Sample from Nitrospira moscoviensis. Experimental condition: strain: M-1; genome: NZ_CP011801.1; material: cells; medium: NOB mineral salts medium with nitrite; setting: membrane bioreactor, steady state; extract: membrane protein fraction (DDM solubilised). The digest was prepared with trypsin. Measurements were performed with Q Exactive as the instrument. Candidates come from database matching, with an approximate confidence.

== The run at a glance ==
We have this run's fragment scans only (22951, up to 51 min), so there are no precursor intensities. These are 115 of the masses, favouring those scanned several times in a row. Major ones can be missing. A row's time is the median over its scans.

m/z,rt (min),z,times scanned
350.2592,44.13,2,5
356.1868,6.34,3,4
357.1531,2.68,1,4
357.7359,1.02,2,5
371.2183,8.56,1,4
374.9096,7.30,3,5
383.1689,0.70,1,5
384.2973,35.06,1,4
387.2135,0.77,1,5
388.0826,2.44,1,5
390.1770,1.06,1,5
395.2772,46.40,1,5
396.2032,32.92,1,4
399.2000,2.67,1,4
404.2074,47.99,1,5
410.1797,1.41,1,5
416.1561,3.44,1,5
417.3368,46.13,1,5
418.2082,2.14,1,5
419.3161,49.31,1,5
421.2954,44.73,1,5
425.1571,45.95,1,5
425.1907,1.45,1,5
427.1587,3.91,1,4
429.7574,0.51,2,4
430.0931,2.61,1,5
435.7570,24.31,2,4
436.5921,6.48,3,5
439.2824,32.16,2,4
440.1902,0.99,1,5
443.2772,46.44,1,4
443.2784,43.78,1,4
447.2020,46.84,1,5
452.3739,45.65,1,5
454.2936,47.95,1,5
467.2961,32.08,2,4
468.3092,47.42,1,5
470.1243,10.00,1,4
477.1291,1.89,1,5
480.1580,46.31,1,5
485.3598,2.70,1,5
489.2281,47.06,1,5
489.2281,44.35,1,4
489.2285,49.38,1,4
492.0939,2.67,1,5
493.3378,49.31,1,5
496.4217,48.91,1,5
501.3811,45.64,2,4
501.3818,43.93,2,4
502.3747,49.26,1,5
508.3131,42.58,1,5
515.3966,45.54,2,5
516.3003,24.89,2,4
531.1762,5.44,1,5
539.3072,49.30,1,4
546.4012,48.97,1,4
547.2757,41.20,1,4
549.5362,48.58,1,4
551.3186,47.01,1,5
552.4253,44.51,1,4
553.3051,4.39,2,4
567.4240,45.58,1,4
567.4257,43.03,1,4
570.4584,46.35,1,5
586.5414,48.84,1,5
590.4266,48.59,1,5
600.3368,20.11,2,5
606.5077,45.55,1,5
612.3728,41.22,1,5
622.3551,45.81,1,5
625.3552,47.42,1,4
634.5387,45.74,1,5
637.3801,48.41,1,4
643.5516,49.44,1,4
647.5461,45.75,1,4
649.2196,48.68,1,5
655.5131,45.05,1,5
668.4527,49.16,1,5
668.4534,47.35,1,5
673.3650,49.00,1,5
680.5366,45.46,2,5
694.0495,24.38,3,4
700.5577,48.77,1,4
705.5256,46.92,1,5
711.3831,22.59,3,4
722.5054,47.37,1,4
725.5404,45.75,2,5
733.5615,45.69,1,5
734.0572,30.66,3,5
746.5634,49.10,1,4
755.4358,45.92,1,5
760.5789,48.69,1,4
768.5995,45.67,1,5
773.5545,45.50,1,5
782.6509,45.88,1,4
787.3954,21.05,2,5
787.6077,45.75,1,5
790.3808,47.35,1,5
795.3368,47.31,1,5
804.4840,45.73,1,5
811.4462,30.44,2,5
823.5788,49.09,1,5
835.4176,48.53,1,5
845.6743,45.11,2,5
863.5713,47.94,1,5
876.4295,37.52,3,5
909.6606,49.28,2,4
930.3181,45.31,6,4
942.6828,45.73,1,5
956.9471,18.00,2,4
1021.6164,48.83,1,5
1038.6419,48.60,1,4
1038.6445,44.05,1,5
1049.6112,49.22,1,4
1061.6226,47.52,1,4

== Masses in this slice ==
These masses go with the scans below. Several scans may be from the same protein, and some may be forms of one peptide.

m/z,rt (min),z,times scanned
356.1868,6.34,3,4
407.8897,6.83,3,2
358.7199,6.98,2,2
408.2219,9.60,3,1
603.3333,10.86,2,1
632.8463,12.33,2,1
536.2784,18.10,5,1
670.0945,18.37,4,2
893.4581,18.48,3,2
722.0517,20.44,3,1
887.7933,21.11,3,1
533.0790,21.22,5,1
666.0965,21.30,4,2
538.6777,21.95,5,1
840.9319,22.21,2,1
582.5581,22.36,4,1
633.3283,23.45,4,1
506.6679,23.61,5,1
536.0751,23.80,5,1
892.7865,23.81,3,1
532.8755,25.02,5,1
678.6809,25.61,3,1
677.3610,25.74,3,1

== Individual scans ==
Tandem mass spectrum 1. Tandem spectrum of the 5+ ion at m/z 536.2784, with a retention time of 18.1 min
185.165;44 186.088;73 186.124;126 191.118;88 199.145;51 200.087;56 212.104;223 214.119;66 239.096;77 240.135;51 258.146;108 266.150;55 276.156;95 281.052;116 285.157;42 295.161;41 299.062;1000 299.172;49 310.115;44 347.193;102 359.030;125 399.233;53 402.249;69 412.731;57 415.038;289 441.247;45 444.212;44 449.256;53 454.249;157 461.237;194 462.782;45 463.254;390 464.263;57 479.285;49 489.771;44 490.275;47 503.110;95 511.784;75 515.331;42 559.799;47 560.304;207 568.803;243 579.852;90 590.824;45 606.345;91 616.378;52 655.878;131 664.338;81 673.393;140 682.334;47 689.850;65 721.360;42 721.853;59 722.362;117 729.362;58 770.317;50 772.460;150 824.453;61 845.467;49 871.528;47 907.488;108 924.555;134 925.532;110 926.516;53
Proposed peptide: GKHRPTFTPNVDM[Oxidation]GDHVVIVNAEK [almost certain]
Identified fragments: b2 at 186.12 | y2-H2O at 258.15 | y2 at 276.16 | internal VNA at 285.16 | internal GDH at 310.12 | y3 at 347.19 | b7^2 at 412.73 | y4-NH3 at 444.21 | b8-H2O^2 at 454.25 | y4 at 461.24 | b8^2 at 463.25 | b4 at 479.29 | b9^2 at 511.78 | b10-H2O^2 at 559.80 | y5 at 560.30 | b10^2 at 568.80 | y11^2 at 590.82 | y12^2 at 664.34 | y6 at 673.39 | y13-CH4SO^2 at 689.85 | y13^2 at 721.85 | y7 at 772.46 | b7 at 824.45 | y8 at 871.53 | b8-H2O at 907.49

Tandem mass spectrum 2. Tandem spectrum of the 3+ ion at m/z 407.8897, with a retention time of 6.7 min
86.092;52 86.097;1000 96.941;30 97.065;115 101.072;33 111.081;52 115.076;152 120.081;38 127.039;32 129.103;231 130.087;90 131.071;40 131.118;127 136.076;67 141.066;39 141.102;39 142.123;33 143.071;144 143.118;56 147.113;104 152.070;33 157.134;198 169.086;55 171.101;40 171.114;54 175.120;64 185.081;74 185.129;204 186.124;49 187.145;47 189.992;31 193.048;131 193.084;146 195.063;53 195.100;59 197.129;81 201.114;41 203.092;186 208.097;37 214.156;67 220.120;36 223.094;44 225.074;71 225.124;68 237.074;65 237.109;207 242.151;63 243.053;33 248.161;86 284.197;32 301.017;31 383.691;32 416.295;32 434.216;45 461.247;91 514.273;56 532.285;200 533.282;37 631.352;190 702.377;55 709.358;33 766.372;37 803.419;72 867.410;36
Proposed peptide: IQLTGGKM[Oxidation]ETK [almost certain]
Identified fragments: immonium L/I at 86.10 | immonium Q at 101.07 | y1-H2O at 129.10 | y1-NH3 at 130.09 | y1 at 147.11 | a2 at 214.16 | b2-NH3 at 225.12 | b2 at 242.15 | y2 at 248.16 | y7^2 at 383.69 | y8^2 at 434.22 | y7-CH4SO at 702.38 | y6 at 709.36 | y7 at 766.37 | y8 at 867.41

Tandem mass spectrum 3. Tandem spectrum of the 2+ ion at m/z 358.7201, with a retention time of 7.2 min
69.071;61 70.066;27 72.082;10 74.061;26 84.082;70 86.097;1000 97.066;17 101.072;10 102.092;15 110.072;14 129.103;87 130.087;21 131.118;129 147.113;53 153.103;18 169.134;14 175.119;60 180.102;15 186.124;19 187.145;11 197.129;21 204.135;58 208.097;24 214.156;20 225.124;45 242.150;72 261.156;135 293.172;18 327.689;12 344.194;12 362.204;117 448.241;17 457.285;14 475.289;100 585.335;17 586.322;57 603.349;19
Relative to scan 2, the neutral mass is about 505.22 Da lighter. The peaks in common include scan 2's b2 and y1. Moved by the same mass: that scan's y6 to 204.14 (y2 here), y7 to 261.16 (y3 here).
Proposed peptide: IQLTGGK [almost certain]
Identified fragments: immonium T at 74.06 | immonium K-NH3 at 84.08 | immonium L/I at 86.10 | immonium Q at 101.07 | y1-H2O at 129.10 | y1-NH3 at 130.09 | y1 at 147.11 | y2-H2O at 186.12 | y2 at 204.14 | a2 at 214.16 | b2-NH3 at 225.12 | b2 at 242.15 | y3 at 261.16 | y6-H2O^2 at 293.17 | y4-H2O at 344.19 | y4 at 362.20 | y5 at 475.29 | y6-H2O at 585.34 | y6-NH3 at 586.32 | y6 at 603.35

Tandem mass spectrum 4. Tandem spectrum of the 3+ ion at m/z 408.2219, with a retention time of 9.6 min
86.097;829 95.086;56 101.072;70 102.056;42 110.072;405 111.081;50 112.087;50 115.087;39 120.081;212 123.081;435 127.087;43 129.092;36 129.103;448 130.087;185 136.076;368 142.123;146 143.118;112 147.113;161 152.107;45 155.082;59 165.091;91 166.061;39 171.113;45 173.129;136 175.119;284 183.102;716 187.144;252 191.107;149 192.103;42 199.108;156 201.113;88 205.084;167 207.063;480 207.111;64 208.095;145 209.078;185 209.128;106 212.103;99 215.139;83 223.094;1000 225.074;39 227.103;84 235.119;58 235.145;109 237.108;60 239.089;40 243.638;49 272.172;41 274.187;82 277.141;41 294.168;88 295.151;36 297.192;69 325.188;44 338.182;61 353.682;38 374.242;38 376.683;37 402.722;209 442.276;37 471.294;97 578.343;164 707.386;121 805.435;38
Proposed peptide: RHHTGYPGGLK [more likely than not]
Identified fragments: immonium L/I at 86.10 | immonium H at 110.07 | immonium R-NH3 at 112.09 | y1-H2O at 129.10 | y1-NH3 at 130.09 | immonium Y at 136.08 | y1 at 147.11 | b3-H2O^2 at 207.11 | internal PGG at 212.10 | b2-NH3 at 277.14 | b2 at 294.17 | b5^2 at 295.15 | internal PGGL at 325.19 | y4 at 374.24 | b6^2 at 376.68 | y5 at 471.29

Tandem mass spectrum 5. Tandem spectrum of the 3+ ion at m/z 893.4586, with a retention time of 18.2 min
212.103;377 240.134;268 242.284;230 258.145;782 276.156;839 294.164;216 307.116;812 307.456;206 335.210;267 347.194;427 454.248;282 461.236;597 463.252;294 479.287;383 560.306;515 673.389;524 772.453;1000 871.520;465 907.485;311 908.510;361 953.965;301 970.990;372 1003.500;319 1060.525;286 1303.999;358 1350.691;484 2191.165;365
Proposed peptide: GKHRPTFTPNVDM[Oxidation]GDHVVIVNAEK as its M+1 isotope [highly likely]
Identified fragments: internal PN at 212.10 | y2-H2O at 258.15 | y2 at 276.16 | y3 at 347.19 | b8-H2O^2 at 454.25 | y4 at 461.24 | b8^2 at 463.25 | b4 at 479.29 | y5 at 560.31 | y6 at 673.39 | y7 at 772.45 | y8 at 871.52 | b8-H2O at 907.49 | b12 at 1350.69

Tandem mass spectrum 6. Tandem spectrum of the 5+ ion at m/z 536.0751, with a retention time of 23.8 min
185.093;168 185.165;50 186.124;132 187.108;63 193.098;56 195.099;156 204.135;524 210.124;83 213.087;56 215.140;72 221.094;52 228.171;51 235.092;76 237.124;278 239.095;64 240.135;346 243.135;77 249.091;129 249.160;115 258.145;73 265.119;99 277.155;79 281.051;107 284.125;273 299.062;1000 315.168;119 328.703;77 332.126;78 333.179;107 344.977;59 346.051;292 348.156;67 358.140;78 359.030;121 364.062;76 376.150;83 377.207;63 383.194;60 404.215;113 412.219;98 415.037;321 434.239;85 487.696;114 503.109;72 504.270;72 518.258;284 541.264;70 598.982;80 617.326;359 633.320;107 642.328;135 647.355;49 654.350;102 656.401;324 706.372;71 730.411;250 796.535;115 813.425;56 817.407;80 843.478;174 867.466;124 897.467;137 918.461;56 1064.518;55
Proposed peptide: M[Oxidation]TTYLEKPADVKETWHLVNAEGK [almost certain]
Identified fragments: b2-CH4SO at 185.09 | y2-H2O at 186.12 | y2-NH3 at 187.11 | y2 at 204.14 | a2 at 221.09 | b2 at 249.09 | internal PAD at 284.13 | y3-H2O at 315.17 | b3-H2O at 332.13 | y3 at 333.18 | internal PADV at 383.19 | y4 at 404.22 | internal KPAD at 412.22 | y8^2 at 434.24 | y13^3 at 504.27 | y5 at 518.26 | y6 at 617.33 | y11^2 at 642.33 | y12^2 at 706.37 | y7 at 730.41 | y14^2 at 813.43 | y8 at 867.47 | y16^2 at 897.47

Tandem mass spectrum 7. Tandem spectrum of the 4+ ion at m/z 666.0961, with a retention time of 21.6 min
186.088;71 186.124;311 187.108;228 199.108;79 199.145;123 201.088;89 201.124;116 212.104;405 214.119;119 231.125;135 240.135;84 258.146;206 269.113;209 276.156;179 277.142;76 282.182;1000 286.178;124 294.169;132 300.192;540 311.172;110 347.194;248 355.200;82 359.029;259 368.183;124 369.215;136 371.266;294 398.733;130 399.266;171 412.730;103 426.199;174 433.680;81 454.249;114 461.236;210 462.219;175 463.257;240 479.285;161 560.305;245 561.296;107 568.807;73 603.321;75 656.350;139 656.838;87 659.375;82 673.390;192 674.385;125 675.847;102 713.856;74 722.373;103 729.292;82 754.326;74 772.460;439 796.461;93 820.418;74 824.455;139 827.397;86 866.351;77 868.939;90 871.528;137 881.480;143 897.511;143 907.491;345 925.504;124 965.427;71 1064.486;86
Against scan 1, this peptide measures about 16.00 Da lighter. The peaks in common include scan 1's b10^2, y2, y3, y4, y5, y6, y7 and y8. Moved by the same mass, divided by the ion's charge: that scan's y13^2 to 713.86.
Proposed peptide: GKHRPTFTPNVDMGDHVVIVNAEK [almost certain]
Identified fragments: b2 at 186.12 | y4^2 at 231.13 | y2-H2O at 258.15 | y2 at 276.16 | internal PNV at 311.17 | y3 at 347.19 | b7^2 at 412.73 | internal PNVD at 426.20 | b8-H2O^2 at 454.25 | y4 at 461.24 | b8^2 at 463.26 | b4 at 479.29 | y5 at 560.31 | b10^2 at 568.81 | b6-H2O at 659.38 | y6 at 673.39 | b12^2 at 675.85 | y13^2 at 713.86 | y7 at 772.46 | a7 at 796.46 | y15^2 at 820.42 | b7 at 824.46 | b15^2 at 827.40 | y16^2 at 868.94 | y8 at 871.53 | a8 at 897.51 | b8-H2O at 907.49 | b8 at 925.50

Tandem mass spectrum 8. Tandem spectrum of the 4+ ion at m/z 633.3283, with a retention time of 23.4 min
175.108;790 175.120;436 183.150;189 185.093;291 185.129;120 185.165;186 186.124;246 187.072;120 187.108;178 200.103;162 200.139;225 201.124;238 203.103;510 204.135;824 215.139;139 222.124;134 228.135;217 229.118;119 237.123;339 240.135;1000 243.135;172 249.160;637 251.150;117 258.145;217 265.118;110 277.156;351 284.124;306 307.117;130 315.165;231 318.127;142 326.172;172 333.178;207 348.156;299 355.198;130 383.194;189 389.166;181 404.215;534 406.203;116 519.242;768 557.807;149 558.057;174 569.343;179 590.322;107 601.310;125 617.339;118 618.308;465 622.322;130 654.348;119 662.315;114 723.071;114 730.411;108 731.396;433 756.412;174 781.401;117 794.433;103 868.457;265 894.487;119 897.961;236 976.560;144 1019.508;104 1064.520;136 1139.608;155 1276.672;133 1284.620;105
Compared with scan 6, the neutral mass is about 146.06 Da lighter. Shared peaks include that scan's y2, y3 and y4.
Proposed peptide: TTYLEKPADVKETWHLVN[Deamidated]AEGK [almost certain]
Identified fragments: a2 at 175.11 | b2-H2O at 185.09 | y2-H2O at 186.12 | internal AD at 187.07 | y2-NH3 at 187.11 | b2 at 203.10 | y2 at 204.14 | internal LE-CO at 215.14 | internal TY-CO at 237.12 | internal EK-H2O at 240.14 | internal LE at 243.14 | internal YL-CO at 249.16 | internal HL at 251.15 | internal EK at 258.15 | internal TY at 265.12 | internal YL at 277.16 | internal PAD at 284.12 | y3-H2O at 315.17 | y3 at 333.18 | b3-H2O at 348.16 | internal EKP at 355.20 | internal PADV at 383.19 | y4 at 404.22 | y5 at 519.24 | y6 at 618.31 | y7 at 731.40 | y8 at 868.46 | y16^2 at 897.96 | b9 at 1019.51 | y11 at 1284.62

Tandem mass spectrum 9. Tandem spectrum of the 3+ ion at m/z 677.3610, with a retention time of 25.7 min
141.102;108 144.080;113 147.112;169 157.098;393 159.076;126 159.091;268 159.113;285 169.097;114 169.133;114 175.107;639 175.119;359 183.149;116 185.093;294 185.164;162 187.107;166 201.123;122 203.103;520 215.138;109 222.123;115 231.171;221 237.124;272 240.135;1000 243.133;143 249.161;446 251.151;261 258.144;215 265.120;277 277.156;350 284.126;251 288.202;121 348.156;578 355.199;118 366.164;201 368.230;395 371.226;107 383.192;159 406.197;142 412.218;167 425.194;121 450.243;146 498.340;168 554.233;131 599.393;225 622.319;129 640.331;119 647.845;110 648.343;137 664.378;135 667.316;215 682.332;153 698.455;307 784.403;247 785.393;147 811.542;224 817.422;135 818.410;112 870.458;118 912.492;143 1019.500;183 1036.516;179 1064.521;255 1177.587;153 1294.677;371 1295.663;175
Compared with scan 8, the neutral mass is about 500.22 Da lighter. The peaks in common include that scan's b2 and b9. Shifted by that mass, divided by the ion's charge: that scan's y7 to 231.17 (y2 here), y8 to 368.23 (y3 here), y11 to 784.40 (y6 here), y16^2 to 647.85 (y11^2 here).
Proposed peptide: TTYLEKPADVKETWHLV [almost certain]
Identified fragments: immonium W at 159.09 | a2 at 175.11 | b2-H2O at 185.09 | b2 at 203.10 | y2 at 231.17 | internal PAD at 284.13 | b3-H2O at 348.16 | internal EKP at 355.20 | b3 at 366.16 | y3 at 368.23 | internal LEK at 371.23 | internal PADV at 383.19 | internal YLE at 406.20 | internal KPAD at 412.22 | internal TWH at 425.19 | internal ETWH at 554.23 | internal PADVKE at 640.33 | y11^2 at 647.85 | y11^2 M+1 at 648.34 | y6 at 784.40 | y7 at 912.49 | b9 at 1019.50 | y11 at 1294.68

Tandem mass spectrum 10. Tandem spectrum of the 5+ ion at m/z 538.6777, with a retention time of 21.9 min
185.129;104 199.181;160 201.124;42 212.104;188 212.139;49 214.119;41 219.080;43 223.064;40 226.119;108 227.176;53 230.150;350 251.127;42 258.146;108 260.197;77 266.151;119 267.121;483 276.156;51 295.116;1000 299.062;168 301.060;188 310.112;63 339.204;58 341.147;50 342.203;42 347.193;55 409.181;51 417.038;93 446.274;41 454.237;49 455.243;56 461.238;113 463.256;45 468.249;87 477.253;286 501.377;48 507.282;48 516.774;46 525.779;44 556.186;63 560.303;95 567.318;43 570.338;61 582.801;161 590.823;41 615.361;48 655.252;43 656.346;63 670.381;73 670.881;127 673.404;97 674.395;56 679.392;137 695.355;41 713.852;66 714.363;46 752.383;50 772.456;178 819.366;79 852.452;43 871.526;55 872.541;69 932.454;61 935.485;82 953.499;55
Against scan 7, the neutral mass is about 28.00 Da heavier. Shared peaks include that scan's y2, y3, y4, y5, y7, y8 and y13^2. Shifted by that mass, divided by the ion's charge: scan 7's b2 to 214.12, b4 to 507.28, b7 to 852.45, b8 to 953.50, b8^2 to 477.25.
Proposed peptide: [Formyl]-GKHRPTFTPNVDMGDHVVIVNAEK [about even] / GK[Formyl]HRPTFTPNVDMGDHVVIVNAEK [less likely]
The doubt is over which residue is modified.
Identified fragments for the first candidate: b2 at 214.12 | y2-H2O at 258.15 | y2 at 276.16 | y3 at 347.19 | internal GDHV at 409.18 | y4 at 461.24 | b8-H2O^2 at 468.25 | b8^2 at 477.25 | b4 at 507.28 | b9-H2O^2 at 516.77 | b9^2 at 525.78 | y5 at 560.30 | b10^2 at 582.80 | y11^2 at 590.82 | y12^2 at 656.35 | y13^2 at 713.85 | y7 at 772.46 | b7 at 852.45 | y8 at 871.53 | b8-H2O at 935.49 | b8 at 953.50

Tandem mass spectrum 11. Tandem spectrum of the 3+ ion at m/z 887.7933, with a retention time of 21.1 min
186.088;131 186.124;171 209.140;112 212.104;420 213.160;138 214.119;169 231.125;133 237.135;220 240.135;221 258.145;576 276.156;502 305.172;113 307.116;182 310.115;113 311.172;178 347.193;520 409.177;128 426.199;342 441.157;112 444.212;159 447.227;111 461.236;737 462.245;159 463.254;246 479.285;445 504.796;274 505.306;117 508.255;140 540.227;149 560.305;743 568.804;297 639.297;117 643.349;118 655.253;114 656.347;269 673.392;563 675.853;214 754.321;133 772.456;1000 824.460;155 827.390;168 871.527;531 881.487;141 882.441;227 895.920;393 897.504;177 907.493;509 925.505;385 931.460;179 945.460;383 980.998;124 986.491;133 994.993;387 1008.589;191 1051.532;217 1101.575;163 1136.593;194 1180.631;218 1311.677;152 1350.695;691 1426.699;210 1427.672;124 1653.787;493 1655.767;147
The same neutral mass as scan 7, in a different charge state and at about the same time. Recurring here: that scan's y2, y3, y4, y4^2, y5, y6, y7 and y8.
Proposed peptide: GKHRPTFTPNVDMGDHVVIVNAEK [almost certain]
Identified fragments: internal NA at 186.09 | b2 at 186.12 | internal HV-CO at 209.14 | internal PN at 212.10 | internal VI at 213.16 | internal NV at 214.12 | y4^2 at 231.13 | internal HV at 237.14 | y2-H2O at 258.15 | y2 at 276.16 | b3-H2O at 305.17 | internal GDH at 310.12 | internal PNV at 311.17 | y3 at 347.19 | internal PNVD at 426.20 | internal MGDH at 441.16 | y4-NH3 at 444.21 | internal PTFT at 447.23 | y4 at 461.24 | b8^2 at 463.25 | b4 at 479.29 | y9^2 at 504.80 | y5 at 560.31 | b10^2 at 568.80 | y12^2 at 656.35 | y6 at 673.39 | b12^2 at 675.85 | y7 at 772.46 | b7 at 824.46 | b15^2 at 827.39 | y8 at 871.53 | b16^2 at 895.92 | a8 at 897.50 | b8-H2O at 907.49 | b8 at 925.51 | b17^2 at 945.46 | b18-NH3^2 at 986.49 | b18^2 at 994.99 | y9 at 1008.59 | b19^2 at 1051.53 | b10 at 1136.59 | y11 at 1180.63 | y12 at 1311.68 | b12 at 1350.70 | y13 at 1426.70 | b15 at 1653.79

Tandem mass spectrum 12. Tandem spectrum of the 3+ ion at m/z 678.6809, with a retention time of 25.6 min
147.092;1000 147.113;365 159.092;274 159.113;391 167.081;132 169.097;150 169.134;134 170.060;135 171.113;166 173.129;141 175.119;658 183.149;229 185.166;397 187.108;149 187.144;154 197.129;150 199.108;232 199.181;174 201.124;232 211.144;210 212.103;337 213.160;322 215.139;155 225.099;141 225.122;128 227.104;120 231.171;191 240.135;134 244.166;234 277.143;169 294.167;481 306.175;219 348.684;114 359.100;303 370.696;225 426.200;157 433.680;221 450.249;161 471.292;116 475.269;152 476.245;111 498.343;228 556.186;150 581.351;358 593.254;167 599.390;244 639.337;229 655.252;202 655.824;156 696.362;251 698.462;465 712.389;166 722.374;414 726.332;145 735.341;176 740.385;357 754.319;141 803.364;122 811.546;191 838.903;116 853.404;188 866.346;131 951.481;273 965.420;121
Proposed peptide: HRPTFTPNVDMGDHVVIV [highly likely]
Identified fragments: b3-H2O^2 at 187.11 | y2-H2O at 213.16 | y2 at 231.17 | b2-NH3 at 277.14 | b2 at 294.17 | b6^2 at 370.70 | b8^2 at 476.25 | b5 at 639.34 | a6 at 712.39 | b6-H2O at 722.37 | b6 at 740.39 | b14^2 at 803.36 | b8 at 951.48

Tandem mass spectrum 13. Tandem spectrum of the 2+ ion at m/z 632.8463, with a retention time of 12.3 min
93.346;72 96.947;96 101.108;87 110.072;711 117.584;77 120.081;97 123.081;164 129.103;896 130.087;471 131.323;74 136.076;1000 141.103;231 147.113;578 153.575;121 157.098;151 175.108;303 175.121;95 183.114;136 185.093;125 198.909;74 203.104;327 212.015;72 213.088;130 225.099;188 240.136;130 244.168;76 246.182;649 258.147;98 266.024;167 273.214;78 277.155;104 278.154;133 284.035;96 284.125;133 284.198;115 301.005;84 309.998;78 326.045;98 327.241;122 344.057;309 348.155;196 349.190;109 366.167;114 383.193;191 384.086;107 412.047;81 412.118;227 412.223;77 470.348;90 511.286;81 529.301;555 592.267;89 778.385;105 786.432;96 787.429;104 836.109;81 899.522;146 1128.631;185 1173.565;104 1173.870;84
Compared with scan 9, the neutral mass is about 765.38 Da lighter. The peaks in common include that scan's b2 and b3. Shifted by that mass: that scan's y7 to 147.11 (y1 here), y11 to 529.30 (y5 here).
Proposed peptide: TTYLEKPADVK [almost certain]
Identified fragments: immonium K at 101.11 | y1-H2O at 129.10 | y1-NH3 at 130.09 | immonium Y at 136.08 | y1 at 147.11 | a2 at 175.11 | b2-H2O at 185.09 | b2 at 203.10 | internal EK-H2O at 240.14 | y2 at 246.18 | internal EK at 258.15 | internal YL at 277.16 | internal PAD at 284.13 | b3-H2O at 348.16 | b3 at 366.17 | internal PADV at 383.19 | internal KPAD at 412.22 | y5-H2O at 511.29 | y5 at 529.30 | y7 at 786.43 | y8 at 899.52

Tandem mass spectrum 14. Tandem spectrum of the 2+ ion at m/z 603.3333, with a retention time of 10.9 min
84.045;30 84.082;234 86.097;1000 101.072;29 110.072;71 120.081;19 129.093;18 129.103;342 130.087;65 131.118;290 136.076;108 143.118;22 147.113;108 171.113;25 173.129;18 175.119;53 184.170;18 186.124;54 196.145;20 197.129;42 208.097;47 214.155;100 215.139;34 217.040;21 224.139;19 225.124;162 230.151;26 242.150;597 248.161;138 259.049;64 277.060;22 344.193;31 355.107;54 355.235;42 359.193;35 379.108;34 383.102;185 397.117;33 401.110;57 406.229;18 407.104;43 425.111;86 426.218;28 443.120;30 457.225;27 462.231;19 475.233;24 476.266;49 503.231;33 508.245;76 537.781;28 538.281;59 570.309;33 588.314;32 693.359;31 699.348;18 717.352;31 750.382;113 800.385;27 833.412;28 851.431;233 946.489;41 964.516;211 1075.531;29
Against scan 2, the neutral mass is about 16.00 Da lighter. Recurring here: that scan's b2, y1 and y2. Moved by the same mass, divided by the ion's charge: scan 2's y6 to 693.36, y7 to 750.38, y8 to 851.43, y8^2 to 426.22.
Proposed peptide: IQLTGGKMETK [almost certain]
Identified fragments: immonium E-H2O at 84.05 | immonium K-NH3 at 84.08 | immonium L/I at 86.10 | immonium Q at 101.07 | y1-H2O at 129.10 | y1-NH3 at 130.09 | y1 at 147.11 | internal GK at 186.12 | internal LT-H2O at 197.13 | a2 at 214.16 | internal LT at 215.14 | b2-H2O at 224.14 | b2-NH3 at 225.12 | y2-H2O at 230.15 | b2 at 242.15 | y2 at 248.16 | internal TGGK at 344.19 | b3 at 355.24 | y3-H2O at 359.19 | b8-H2O^2 at 406.23 | y8^2 at 426.22 | y4 at 508.25 | y10-H2O^2 at 537.78 | y10-NH3^2 at 538.28 | y6 at 693.36 | y7 at 750.38 | y8-H2O at 833.41 | y8 at 851.43 | y9 at 964.52

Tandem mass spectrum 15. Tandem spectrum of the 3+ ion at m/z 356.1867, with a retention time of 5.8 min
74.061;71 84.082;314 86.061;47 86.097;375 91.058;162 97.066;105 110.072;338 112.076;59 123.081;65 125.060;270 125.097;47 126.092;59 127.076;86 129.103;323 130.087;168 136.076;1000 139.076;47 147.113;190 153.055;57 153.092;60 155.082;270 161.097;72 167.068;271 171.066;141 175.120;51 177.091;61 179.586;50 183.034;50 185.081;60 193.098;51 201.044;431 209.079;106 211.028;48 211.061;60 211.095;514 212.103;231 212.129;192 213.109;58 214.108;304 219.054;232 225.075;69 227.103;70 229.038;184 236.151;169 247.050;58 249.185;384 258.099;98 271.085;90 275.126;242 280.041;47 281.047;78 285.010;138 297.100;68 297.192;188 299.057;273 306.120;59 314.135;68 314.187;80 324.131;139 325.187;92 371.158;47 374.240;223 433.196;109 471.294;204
Proposed peptide: HHTGYPGGLK [almost certain]
Identified fragments: y1^2 at 74.06 | immonium K-NH3 at 84.08 | immonium L/I at 86.10 | immonium H at 110.07 | y1-H2O at 129.10 | y1-NH3 at 130.09 | immonium Y at 136.08 | y1 at 147.11 | b3-H2O^2 at 179.59 | internal PGG at 212.10 | y5^2 at 236.15 | b2 at 275.13 | internal PGGL at 325.19 | y4 at 374.24 | b4 at 433.20 | y5 at 471.29

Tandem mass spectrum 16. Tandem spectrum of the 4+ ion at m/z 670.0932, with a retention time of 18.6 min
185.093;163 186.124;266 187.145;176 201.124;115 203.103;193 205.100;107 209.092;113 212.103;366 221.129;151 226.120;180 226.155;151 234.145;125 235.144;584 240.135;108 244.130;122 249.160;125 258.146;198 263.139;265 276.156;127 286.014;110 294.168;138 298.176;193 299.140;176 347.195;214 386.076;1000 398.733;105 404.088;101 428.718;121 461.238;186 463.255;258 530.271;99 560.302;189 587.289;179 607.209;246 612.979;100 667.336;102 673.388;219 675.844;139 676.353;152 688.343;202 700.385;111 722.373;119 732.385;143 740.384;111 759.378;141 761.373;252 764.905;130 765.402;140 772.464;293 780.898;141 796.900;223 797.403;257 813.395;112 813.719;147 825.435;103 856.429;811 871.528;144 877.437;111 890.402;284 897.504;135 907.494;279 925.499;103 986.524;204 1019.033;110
Same neutral mass as scan 1, at another charge and at about the same time. The peaks in common include that scan's b8^2, y2, y3, y4, y5, y6, y7 and y8.
Proposed peptide: GKHRPTFTPNVDM[Oxidation]GDHVVIVNAEK [highly likely]
Identified fragments: b2 at 186.12 | y2-H2O at 258.15 | y2 at 276.16 | y3 at 347.20 | y4 at 461.24 | b8^2 at 463.26 | y5 at 560.30 | b12-NH3^2 at 667.34 | y6 at 673.39 | b12^2 at 675.84 | y7 at 772.46 | y8 at 871.53 | a8 at 897.50 | b8-H2O at 907.49 | b8 at 925.50

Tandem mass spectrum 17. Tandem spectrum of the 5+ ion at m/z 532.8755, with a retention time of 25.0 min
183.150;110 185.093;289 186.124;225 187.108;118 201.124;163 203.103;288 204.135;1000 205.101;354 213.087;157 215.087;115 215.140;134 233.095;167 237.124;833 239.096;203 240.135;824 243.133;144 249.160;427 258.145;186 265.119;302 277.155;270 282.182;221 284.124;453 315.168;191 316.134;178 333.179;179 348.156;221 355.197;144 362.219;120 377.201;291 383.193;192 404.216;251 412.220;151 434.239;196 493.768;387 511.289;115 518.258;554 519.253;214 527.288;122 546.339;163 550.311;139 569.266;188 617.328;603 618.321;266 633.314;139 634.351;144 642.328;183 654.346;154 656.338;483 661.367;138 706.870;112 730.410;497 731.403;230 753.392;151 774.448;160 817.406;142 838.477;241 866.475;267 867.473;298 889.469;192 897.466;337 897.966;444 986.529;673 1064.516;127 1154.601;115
Compared with scan 6, the neutral mass is about 16.00 Da lighter. Recurring here: that scan's y4, y5, y6, y7, y8, y8^2, y11^2 and y16^2. Shifted by that mass: that scan's b2 to 233.10.
Proposed peptide: MTTYLEKPADVKETWHLVNAEGK [almost certain]
Identified fragments: y2-H2O at 186.12 | y2-NH3 at 187.11 | y2 at 204.14 | a2 at 205.10 | b2-H2O at 215.09 | b2 at 233.10 | internal PAD at 284.12 | y3-H2O at 315.17 | b3-H2O at 316.13 | y3 at 333.18 | internal EKP at 355.20 | internal PADV at 383.19 | y4 at 404.22 | internal KPAD at 412.22 | y8^2 at 434.24 | internal PADVK at 511.29 | y5 at 518.26 | y6 at 617.33 | y11-H2O^2 at 633.31 | y11^2 at 642.33 | y7 at 730.41 | y8 at 867.47 | y16^2 at 897.47 | y16^2 M+1 at 897.97 | y10 at 1154.60

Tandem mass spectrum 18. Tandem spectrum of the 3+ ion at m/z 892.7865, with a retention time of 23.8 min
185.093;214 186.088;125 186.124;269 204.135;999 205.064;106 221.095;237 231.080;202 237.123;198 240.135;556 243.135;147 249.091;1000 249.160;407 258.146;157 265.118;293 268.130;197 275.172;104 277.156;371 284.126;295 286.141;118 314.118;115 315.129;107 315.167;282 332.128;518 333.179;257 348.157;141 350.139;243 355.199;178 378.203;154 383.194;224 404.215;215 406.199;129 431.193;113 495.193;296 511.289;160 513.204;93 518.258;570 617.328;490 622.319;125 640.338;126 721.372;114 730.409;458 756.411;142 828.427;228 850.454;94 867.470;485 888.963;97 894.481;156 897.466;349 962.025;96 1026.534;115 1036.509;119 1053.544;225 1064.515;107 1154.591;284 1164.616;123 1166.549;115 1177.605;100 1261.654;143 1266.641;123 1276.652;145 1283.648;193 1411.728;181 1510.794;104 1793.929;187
Same neutral mass as scan 6, in a different charge state and at about the same time. Recurring here: that scan's y2, y3, y4, y5, y6, y7, y8 and y16^2.
Proposed peptide: M[Oxidation]TTYLEKPADVKETWHLVNAEGK [almost certain]
Identified fragments: b2-CH4SO at 185.09 | internal NA at 186.09 | y2-H2O at 186.12 | y2 at 204.14 | a2 at 221.10 | b2-H2O at 231.08 | internal TY-CO at 237.12 | internal EK-H2O at 240.14 | internal LE at 243.14 | b2 at 249.09 | internal YL-CO at 249.16 | internal EK at 258.15 | internal TY at 265.12 | internal YL at 277.16 | internal PAD at 284.13 | b3-CH4SO at 286.14 | internal NAE at 315.13 | y3-H2O at 315.17 | b3-H2O at 332.13 | y3 at 333.18 | b3 at 350.14 | internal EKP at 355.20 | internal TYL at 378.20 | internal PADV at 383.19 | y4 at 404.22 | internal YLE at 406.20 | b4-H2O at 495.19 | internal PADVK at 511.29 | b4 at 513.20 | y5 at 518.26 | y6 at 617.33 | y7 at 730.41 | y8-NH3 at 850.45 | y8 at 867.47 | y16-NH3^2 at 888.96 | y16^2 at 897.47 | y9-NH3 at 1036.51 | y9 at 1053.54 | y10 at 1154.59 | b10 at 1166.55 | y11 at 1283.65 | y12 at 1411.73 | y13 at 1510.79 | y16 at 1793.93

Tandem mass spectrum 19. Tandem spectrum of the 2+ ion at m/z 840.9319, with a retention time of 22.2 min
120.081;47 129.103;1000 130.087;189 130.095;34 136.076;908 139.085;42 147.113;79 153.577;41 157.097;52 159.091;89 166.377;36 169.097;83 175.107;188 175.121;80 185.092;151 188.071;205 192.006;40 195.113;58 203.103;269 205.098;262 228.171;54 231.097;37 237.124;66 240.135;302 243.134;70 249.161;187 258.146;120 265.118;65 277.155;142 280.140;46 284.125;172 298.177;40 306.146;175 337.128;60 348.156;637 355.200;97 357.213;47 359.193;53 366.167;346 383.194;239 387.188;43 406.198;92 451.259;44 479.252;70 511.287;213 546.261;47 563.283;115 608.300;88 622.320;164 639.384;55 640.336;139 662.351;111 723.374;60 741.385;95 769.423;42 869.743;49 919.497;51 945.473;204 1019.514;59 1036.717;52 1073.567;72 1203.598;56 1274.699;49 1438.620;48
Compared with scan 9, the neutral mass is about 349.21 Da lighter. Shared peaks include that scan's b2, b3 and b9. Shifted by that mass: scan 9's y7 to 563.28 (y4 here), y11 to 945.47 (y8 here).
Proposed peptide: TTYLEKPADVKETW [almost certain]
Identified fragments: immonium Y at 136.08 | immonium W at 159.09 | internal PA at 169.10 | a2 at 175.11 | b2-H2O at 185.09 | b2 at 203.10 | y1 at 205.10 | internal VK at 228.17 | internal ET at 231.10 | internal TY-CO at 237.12 | internal EK-H2O at 240.14 | internal LE at 243.13 | internal YL-CO at 249.16 | internal EK at 258.15 | internal TY at 265.12 | internal YL at 277.16 | internal PAD at 284.13 | y2 at 306.15 | b3-H2O at 348.16 | internal EKP at 355.20 | internal VKE at 357.21 | internal KET at 359.19 | b3 at 366.17 | internal PADV at 383.19 | internal YLE at 406.20 | a4 at 451.26 | b4 at 479.25 | internal PADVK at 511.29 | y4-NH3 at 546.26 | y4 at 563.28 | b5 at 608.30 | internal PADVKE at 640.34 | y5 at 662.35 | y8 at 945.47 | b9 at 1019.51 | y9 at 1073.57

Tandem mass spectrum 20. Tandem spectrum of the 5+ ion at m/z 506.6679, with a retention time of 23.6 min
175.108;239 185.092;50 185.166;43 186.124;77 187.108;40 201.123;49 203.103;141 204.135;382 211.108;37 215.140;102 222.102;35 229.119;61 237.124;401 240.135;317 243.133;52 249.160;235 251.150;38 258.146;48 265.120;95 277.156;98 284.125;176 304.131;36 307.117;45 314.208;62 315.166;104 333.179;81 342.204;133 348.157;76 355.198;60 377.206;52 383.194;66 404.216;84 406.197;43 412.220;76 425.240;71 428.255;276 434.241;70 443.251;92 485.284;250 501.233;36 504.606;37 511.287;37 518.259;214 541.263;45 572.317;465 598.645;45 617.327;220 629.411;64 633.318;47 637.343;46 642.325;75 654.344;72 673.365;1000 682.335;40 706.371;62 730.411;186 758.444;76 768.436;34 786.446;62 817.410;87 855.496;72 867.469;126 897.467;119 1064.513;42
Relative to scan 8, the neutral mass is about 0.98 Da lighter. The peaks in common include that scan's b2, y2, y3 and y4. Shifted by that mass, divided by the ion's charge: that scan's y5 to 518.26, y6 to 617.33, y7 to 730.41, y8 to 867.47, y16^2 to 897.47.
Proposed peptide: TTYLEKPADVKETWHLVNAEGK [almost certain]
Identified fragments: a2 at 175.11 | b2-H2O at 185.09 | y2-H2O at 186.12 | y2-NH3 at 187.11 | b2 at 203.10 | y2 at 204.14 | internal PAD at 284.13 | y3-H2O at 315.17 | y3 at 333.18 | b3-H2O at 348.16 | internal EKP at 355.20 | internal PADV at 383.19 | y4 at 404.22 | internal YLE at 406.20 | internal KPAD at 412.22 | y8^2 at 434.24 | y5-NH3 at 501.23 | internal PADVK at 511.29 | y5 at 518.26 | y16^3 at 598.65 | y6 at 617.33 | y11-H2O^2 at 633.32 | y11^2 at 642.33 | y12^2 at 706.37 | y7 at 730.41 | y8 at 867.47 | y16^2 at 897.47

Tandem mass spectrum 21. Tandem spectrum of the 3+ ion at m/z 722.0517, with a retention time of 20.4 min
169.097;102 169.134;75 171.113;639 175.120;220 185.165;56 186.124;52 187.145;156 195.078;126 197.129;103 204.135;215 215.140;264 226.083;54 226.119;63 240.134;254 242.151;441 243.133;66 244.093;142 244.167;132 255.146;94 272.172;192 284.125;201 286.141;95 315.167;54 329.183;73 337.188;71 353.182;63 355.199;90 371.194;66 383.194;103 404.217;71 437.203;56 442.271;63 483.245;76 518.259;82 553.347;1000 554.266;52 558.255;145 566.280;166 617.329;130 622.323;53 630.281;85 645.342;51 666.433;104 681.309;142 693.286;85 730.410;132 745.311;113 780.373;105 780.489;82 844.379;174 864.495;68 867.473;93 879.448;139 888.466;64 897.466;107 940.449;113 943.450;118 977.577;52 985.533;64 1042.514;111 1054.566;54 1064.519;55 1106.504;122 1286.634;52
Relative to scan 20, this peptide measures about 365.17 Da lighter. Recurring here: that scan's y2, y4, y5, y6, y7, y8 and y16^2.
Proposed peptide: LEKPADVKETWHLVNAEGK [highly likely]
Identified fragments: y2-H2O at 186.12 | y2 at 204.14 | a2 at 215.14 | b2 at 243.13 | y3-H2O at 315.17 | y4 at 404.22 | y5 at 518.26 | y6 at 617.33 | y7 at 730.41 | b8-NH3 at 864.50 | y8 at 867.47 | y16-H2O^2 at 888.47 | y16^2 at 897.47

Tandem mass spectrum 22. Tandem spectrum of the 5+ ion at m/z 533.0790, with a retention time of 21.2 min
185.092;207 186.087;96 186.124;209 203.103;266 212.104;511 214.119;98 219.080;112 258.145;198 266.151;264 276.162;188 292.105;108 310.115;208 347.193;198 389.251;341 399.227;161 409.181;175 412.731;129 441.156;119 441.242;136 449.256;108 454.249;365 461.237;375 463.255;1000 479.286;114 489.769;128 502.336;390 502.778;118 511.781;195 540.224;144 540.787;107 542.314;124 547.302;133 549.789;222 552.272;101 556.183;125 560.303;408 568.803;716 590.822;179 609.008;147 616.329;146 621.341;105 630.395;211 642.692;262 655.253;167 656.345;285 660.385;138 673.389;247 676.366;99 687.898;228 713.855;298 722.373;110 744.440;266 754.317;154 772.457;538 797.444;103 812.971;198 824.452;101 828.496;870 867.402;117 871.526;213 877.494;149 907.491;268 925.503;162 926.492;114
The same neutral mass as scan 11, at another charge and at about the same time. The peaks in common include that scan's b10^2, y3, y4, y5, y6, y7, y8 and y12^2.
Proposed peptide: GKHRPTFTPNVDMGDHVVIVNAEK [almost certain]
Identified fragments: internal NA at 186.09 | b2 at 186.12 | internal PN at 212.10 | internal NV at 214.12 | y2-H2O at 258.15 | internal GDH at 310.12 | y3 at 347.19 | internal GDHV at 409.18 | b7^2 at 412.73 | internal MGDH at 441.16 | b8-H2O^2 at 454.25 | y4 at 461.24 | b8^2 at 463.26 | b4 at 479.29 | b9-H2O^2 at 502.78 | b9^2 at 511.78 | y5 at 560.30 | b10^2 at 568.80 | y11^2 at 590.82 | y12^2 at 656.35 | y6 at 673.39 | y13^2 at 713.86 | y7 at 772.46 | b7 at 824.45 | y8 at 871.53 | b8-H2O at 907.49 | b8 at 925.50
Probable co-eluting peptide: TTTAEHLFRKDPTQLLTR [z=4] - b2 at 203.10 | y3 at 389.25 | y4 at 502.34 | y5 at 630.40 | y7 at 828.50

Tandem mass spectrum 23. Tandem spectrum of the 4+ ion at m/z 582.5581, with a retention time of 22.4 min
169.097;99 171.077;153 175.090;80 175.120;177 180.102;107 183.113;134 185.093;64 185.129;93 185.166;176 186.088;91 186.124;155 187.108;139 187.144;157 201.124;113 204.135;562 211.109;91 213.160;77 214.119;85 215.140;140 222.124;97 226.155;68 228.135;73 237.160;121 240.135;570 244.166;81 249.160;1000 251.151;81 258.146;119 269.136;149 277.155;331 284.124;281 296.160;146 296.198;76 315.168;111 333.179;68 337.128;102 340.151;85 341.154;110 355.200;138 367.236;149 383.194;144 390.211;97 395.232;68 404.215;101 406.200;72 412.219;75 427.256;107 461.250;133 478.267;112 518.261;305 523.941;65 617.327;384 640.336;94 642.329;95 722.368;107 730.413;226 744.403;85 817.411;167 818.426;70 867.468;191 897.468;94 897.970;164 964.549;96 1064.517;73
Compared with scan 21, the neutral mass is about 163.07 Da heavier. Shared peaks include scan 21's y2, y4, y5, y6, y7, y8 and y16^2. Moved by the same mass: scan 21's b2 to 406.20 (b3 here).
Proposed peptide: YLEKPADVKETWHLVNAEGK [almost certain]
Identified fragments: internal PA at 169.10 | internal LV-CO at 185.17 | internal NA at 186.09 | y2-H2O at 186.12 | y2-NH3 at 187.11 | y2 at 204.14 | internal LV at 213.16 | internal VN at 214.12 | internal KP at 226.16 | internal EK-H2O at 240.14 | a2 at 249.16 | internal HL at 251.15 | internal EK at 258.15 | b2 at 277.16 | internal PAD at 284.12 | y3-H2O at 315.17 | y3 at 333.18 | internal EKP at 355.20 | internal PADV at 383.19 | y4 at 404.22 | b3 at 406.20 | internal KPAD at 412.22 | y5 at 518.26 | y6 at 617.33 | internal PADVKE at 640.34 | y11^2 at 642.33 | b12-NH3^2 at 722.37 | y7 at 730.41 | b7 at 817.41 | y8 at 867.47 | y16^2 at 897.47 | y16^2 M+1 at 897.97

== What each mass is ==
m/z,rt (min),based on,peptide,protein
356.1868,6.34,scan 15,HHTGYPGGLK,rplM
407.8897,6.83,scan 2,IQLTGGKM[Oxidation]ETK,rplM
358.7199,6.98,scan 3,IQLTGGK,rplM
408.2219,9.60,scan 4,RHHTGYPGGLK (uncertain),"rplM, if the peptide is right"
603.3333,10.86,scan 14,IQLTGGKMETK,rplM
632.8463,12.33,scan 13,TTYLEKPADVK,rplM
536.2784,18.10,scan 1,GKHRPTFTPNVDM[Oxidation]GDHVVIVNAEK,rplM
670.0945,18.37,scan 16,GKHRPTFTPNVDM[Oxidation]GDHVVIVNAEK,rplM
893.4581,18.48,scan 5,GKHRPTFTPNVDM[Oxidation]GDHVVIVNAEK as its M+1 isotope,rplM
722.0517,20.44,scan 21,LEKPADVKETWHLVNAEGK,rplM
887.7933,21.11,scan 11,GKHRPTFTPNVDMGDHVVIVNAEK,rplM
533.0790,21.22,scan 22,GKHRPTFTPNVDMGDHVVIVNAEK,rplM
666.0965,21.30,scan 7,GKHRPTFTPNVDMGDHVVIVNAEK,rplM
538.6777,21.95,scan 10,[Formyl]-GKHRPTFTPNVDMGDHVVIVNAEK (uncertain),"rplM, if the peptide is right"
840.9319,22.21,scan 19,TTYLEKPADVKETW,rplM
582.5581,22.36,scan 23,YLEKPADVKETWHLVNAEGK,rplM
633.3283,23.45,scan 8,TTYLEKPADVKETWHLVN[Deamidated]AEGK,rplM
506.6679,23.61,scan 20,TTYLEKPADVKETWHLVNAEGK,rplM
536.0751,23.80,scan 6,M[Oxidation]TTYLEKPADVKETWHLVNAEGK,rplM
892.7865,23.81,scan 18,M[Oxidation]TTYLEKPADVKETWHLVNAEGK,rplM
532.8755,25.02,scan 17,MTTYLEKPADVKETWHLVNAEGK,rplM
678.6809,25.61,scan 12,HRPTFTPNVDMGDHVVIV,rplM
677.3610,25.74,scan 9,TTYLEKPADVKETWHLV,rplM

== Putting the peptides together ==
- Scans 1, 2, 3, 5, 6, 7, 8, 9, 11, 12, 13, 14, 15, 16, 17, 18, 19, 20, 21, 22 and 23: 12 peptides of Large ribosomal subunit protein uL13 (rplM, A0A0K2GC42). These scans cover residues 1-23, 38-72 and 76-85 of its 142 residues. Scans 4 and 10 may belong here too.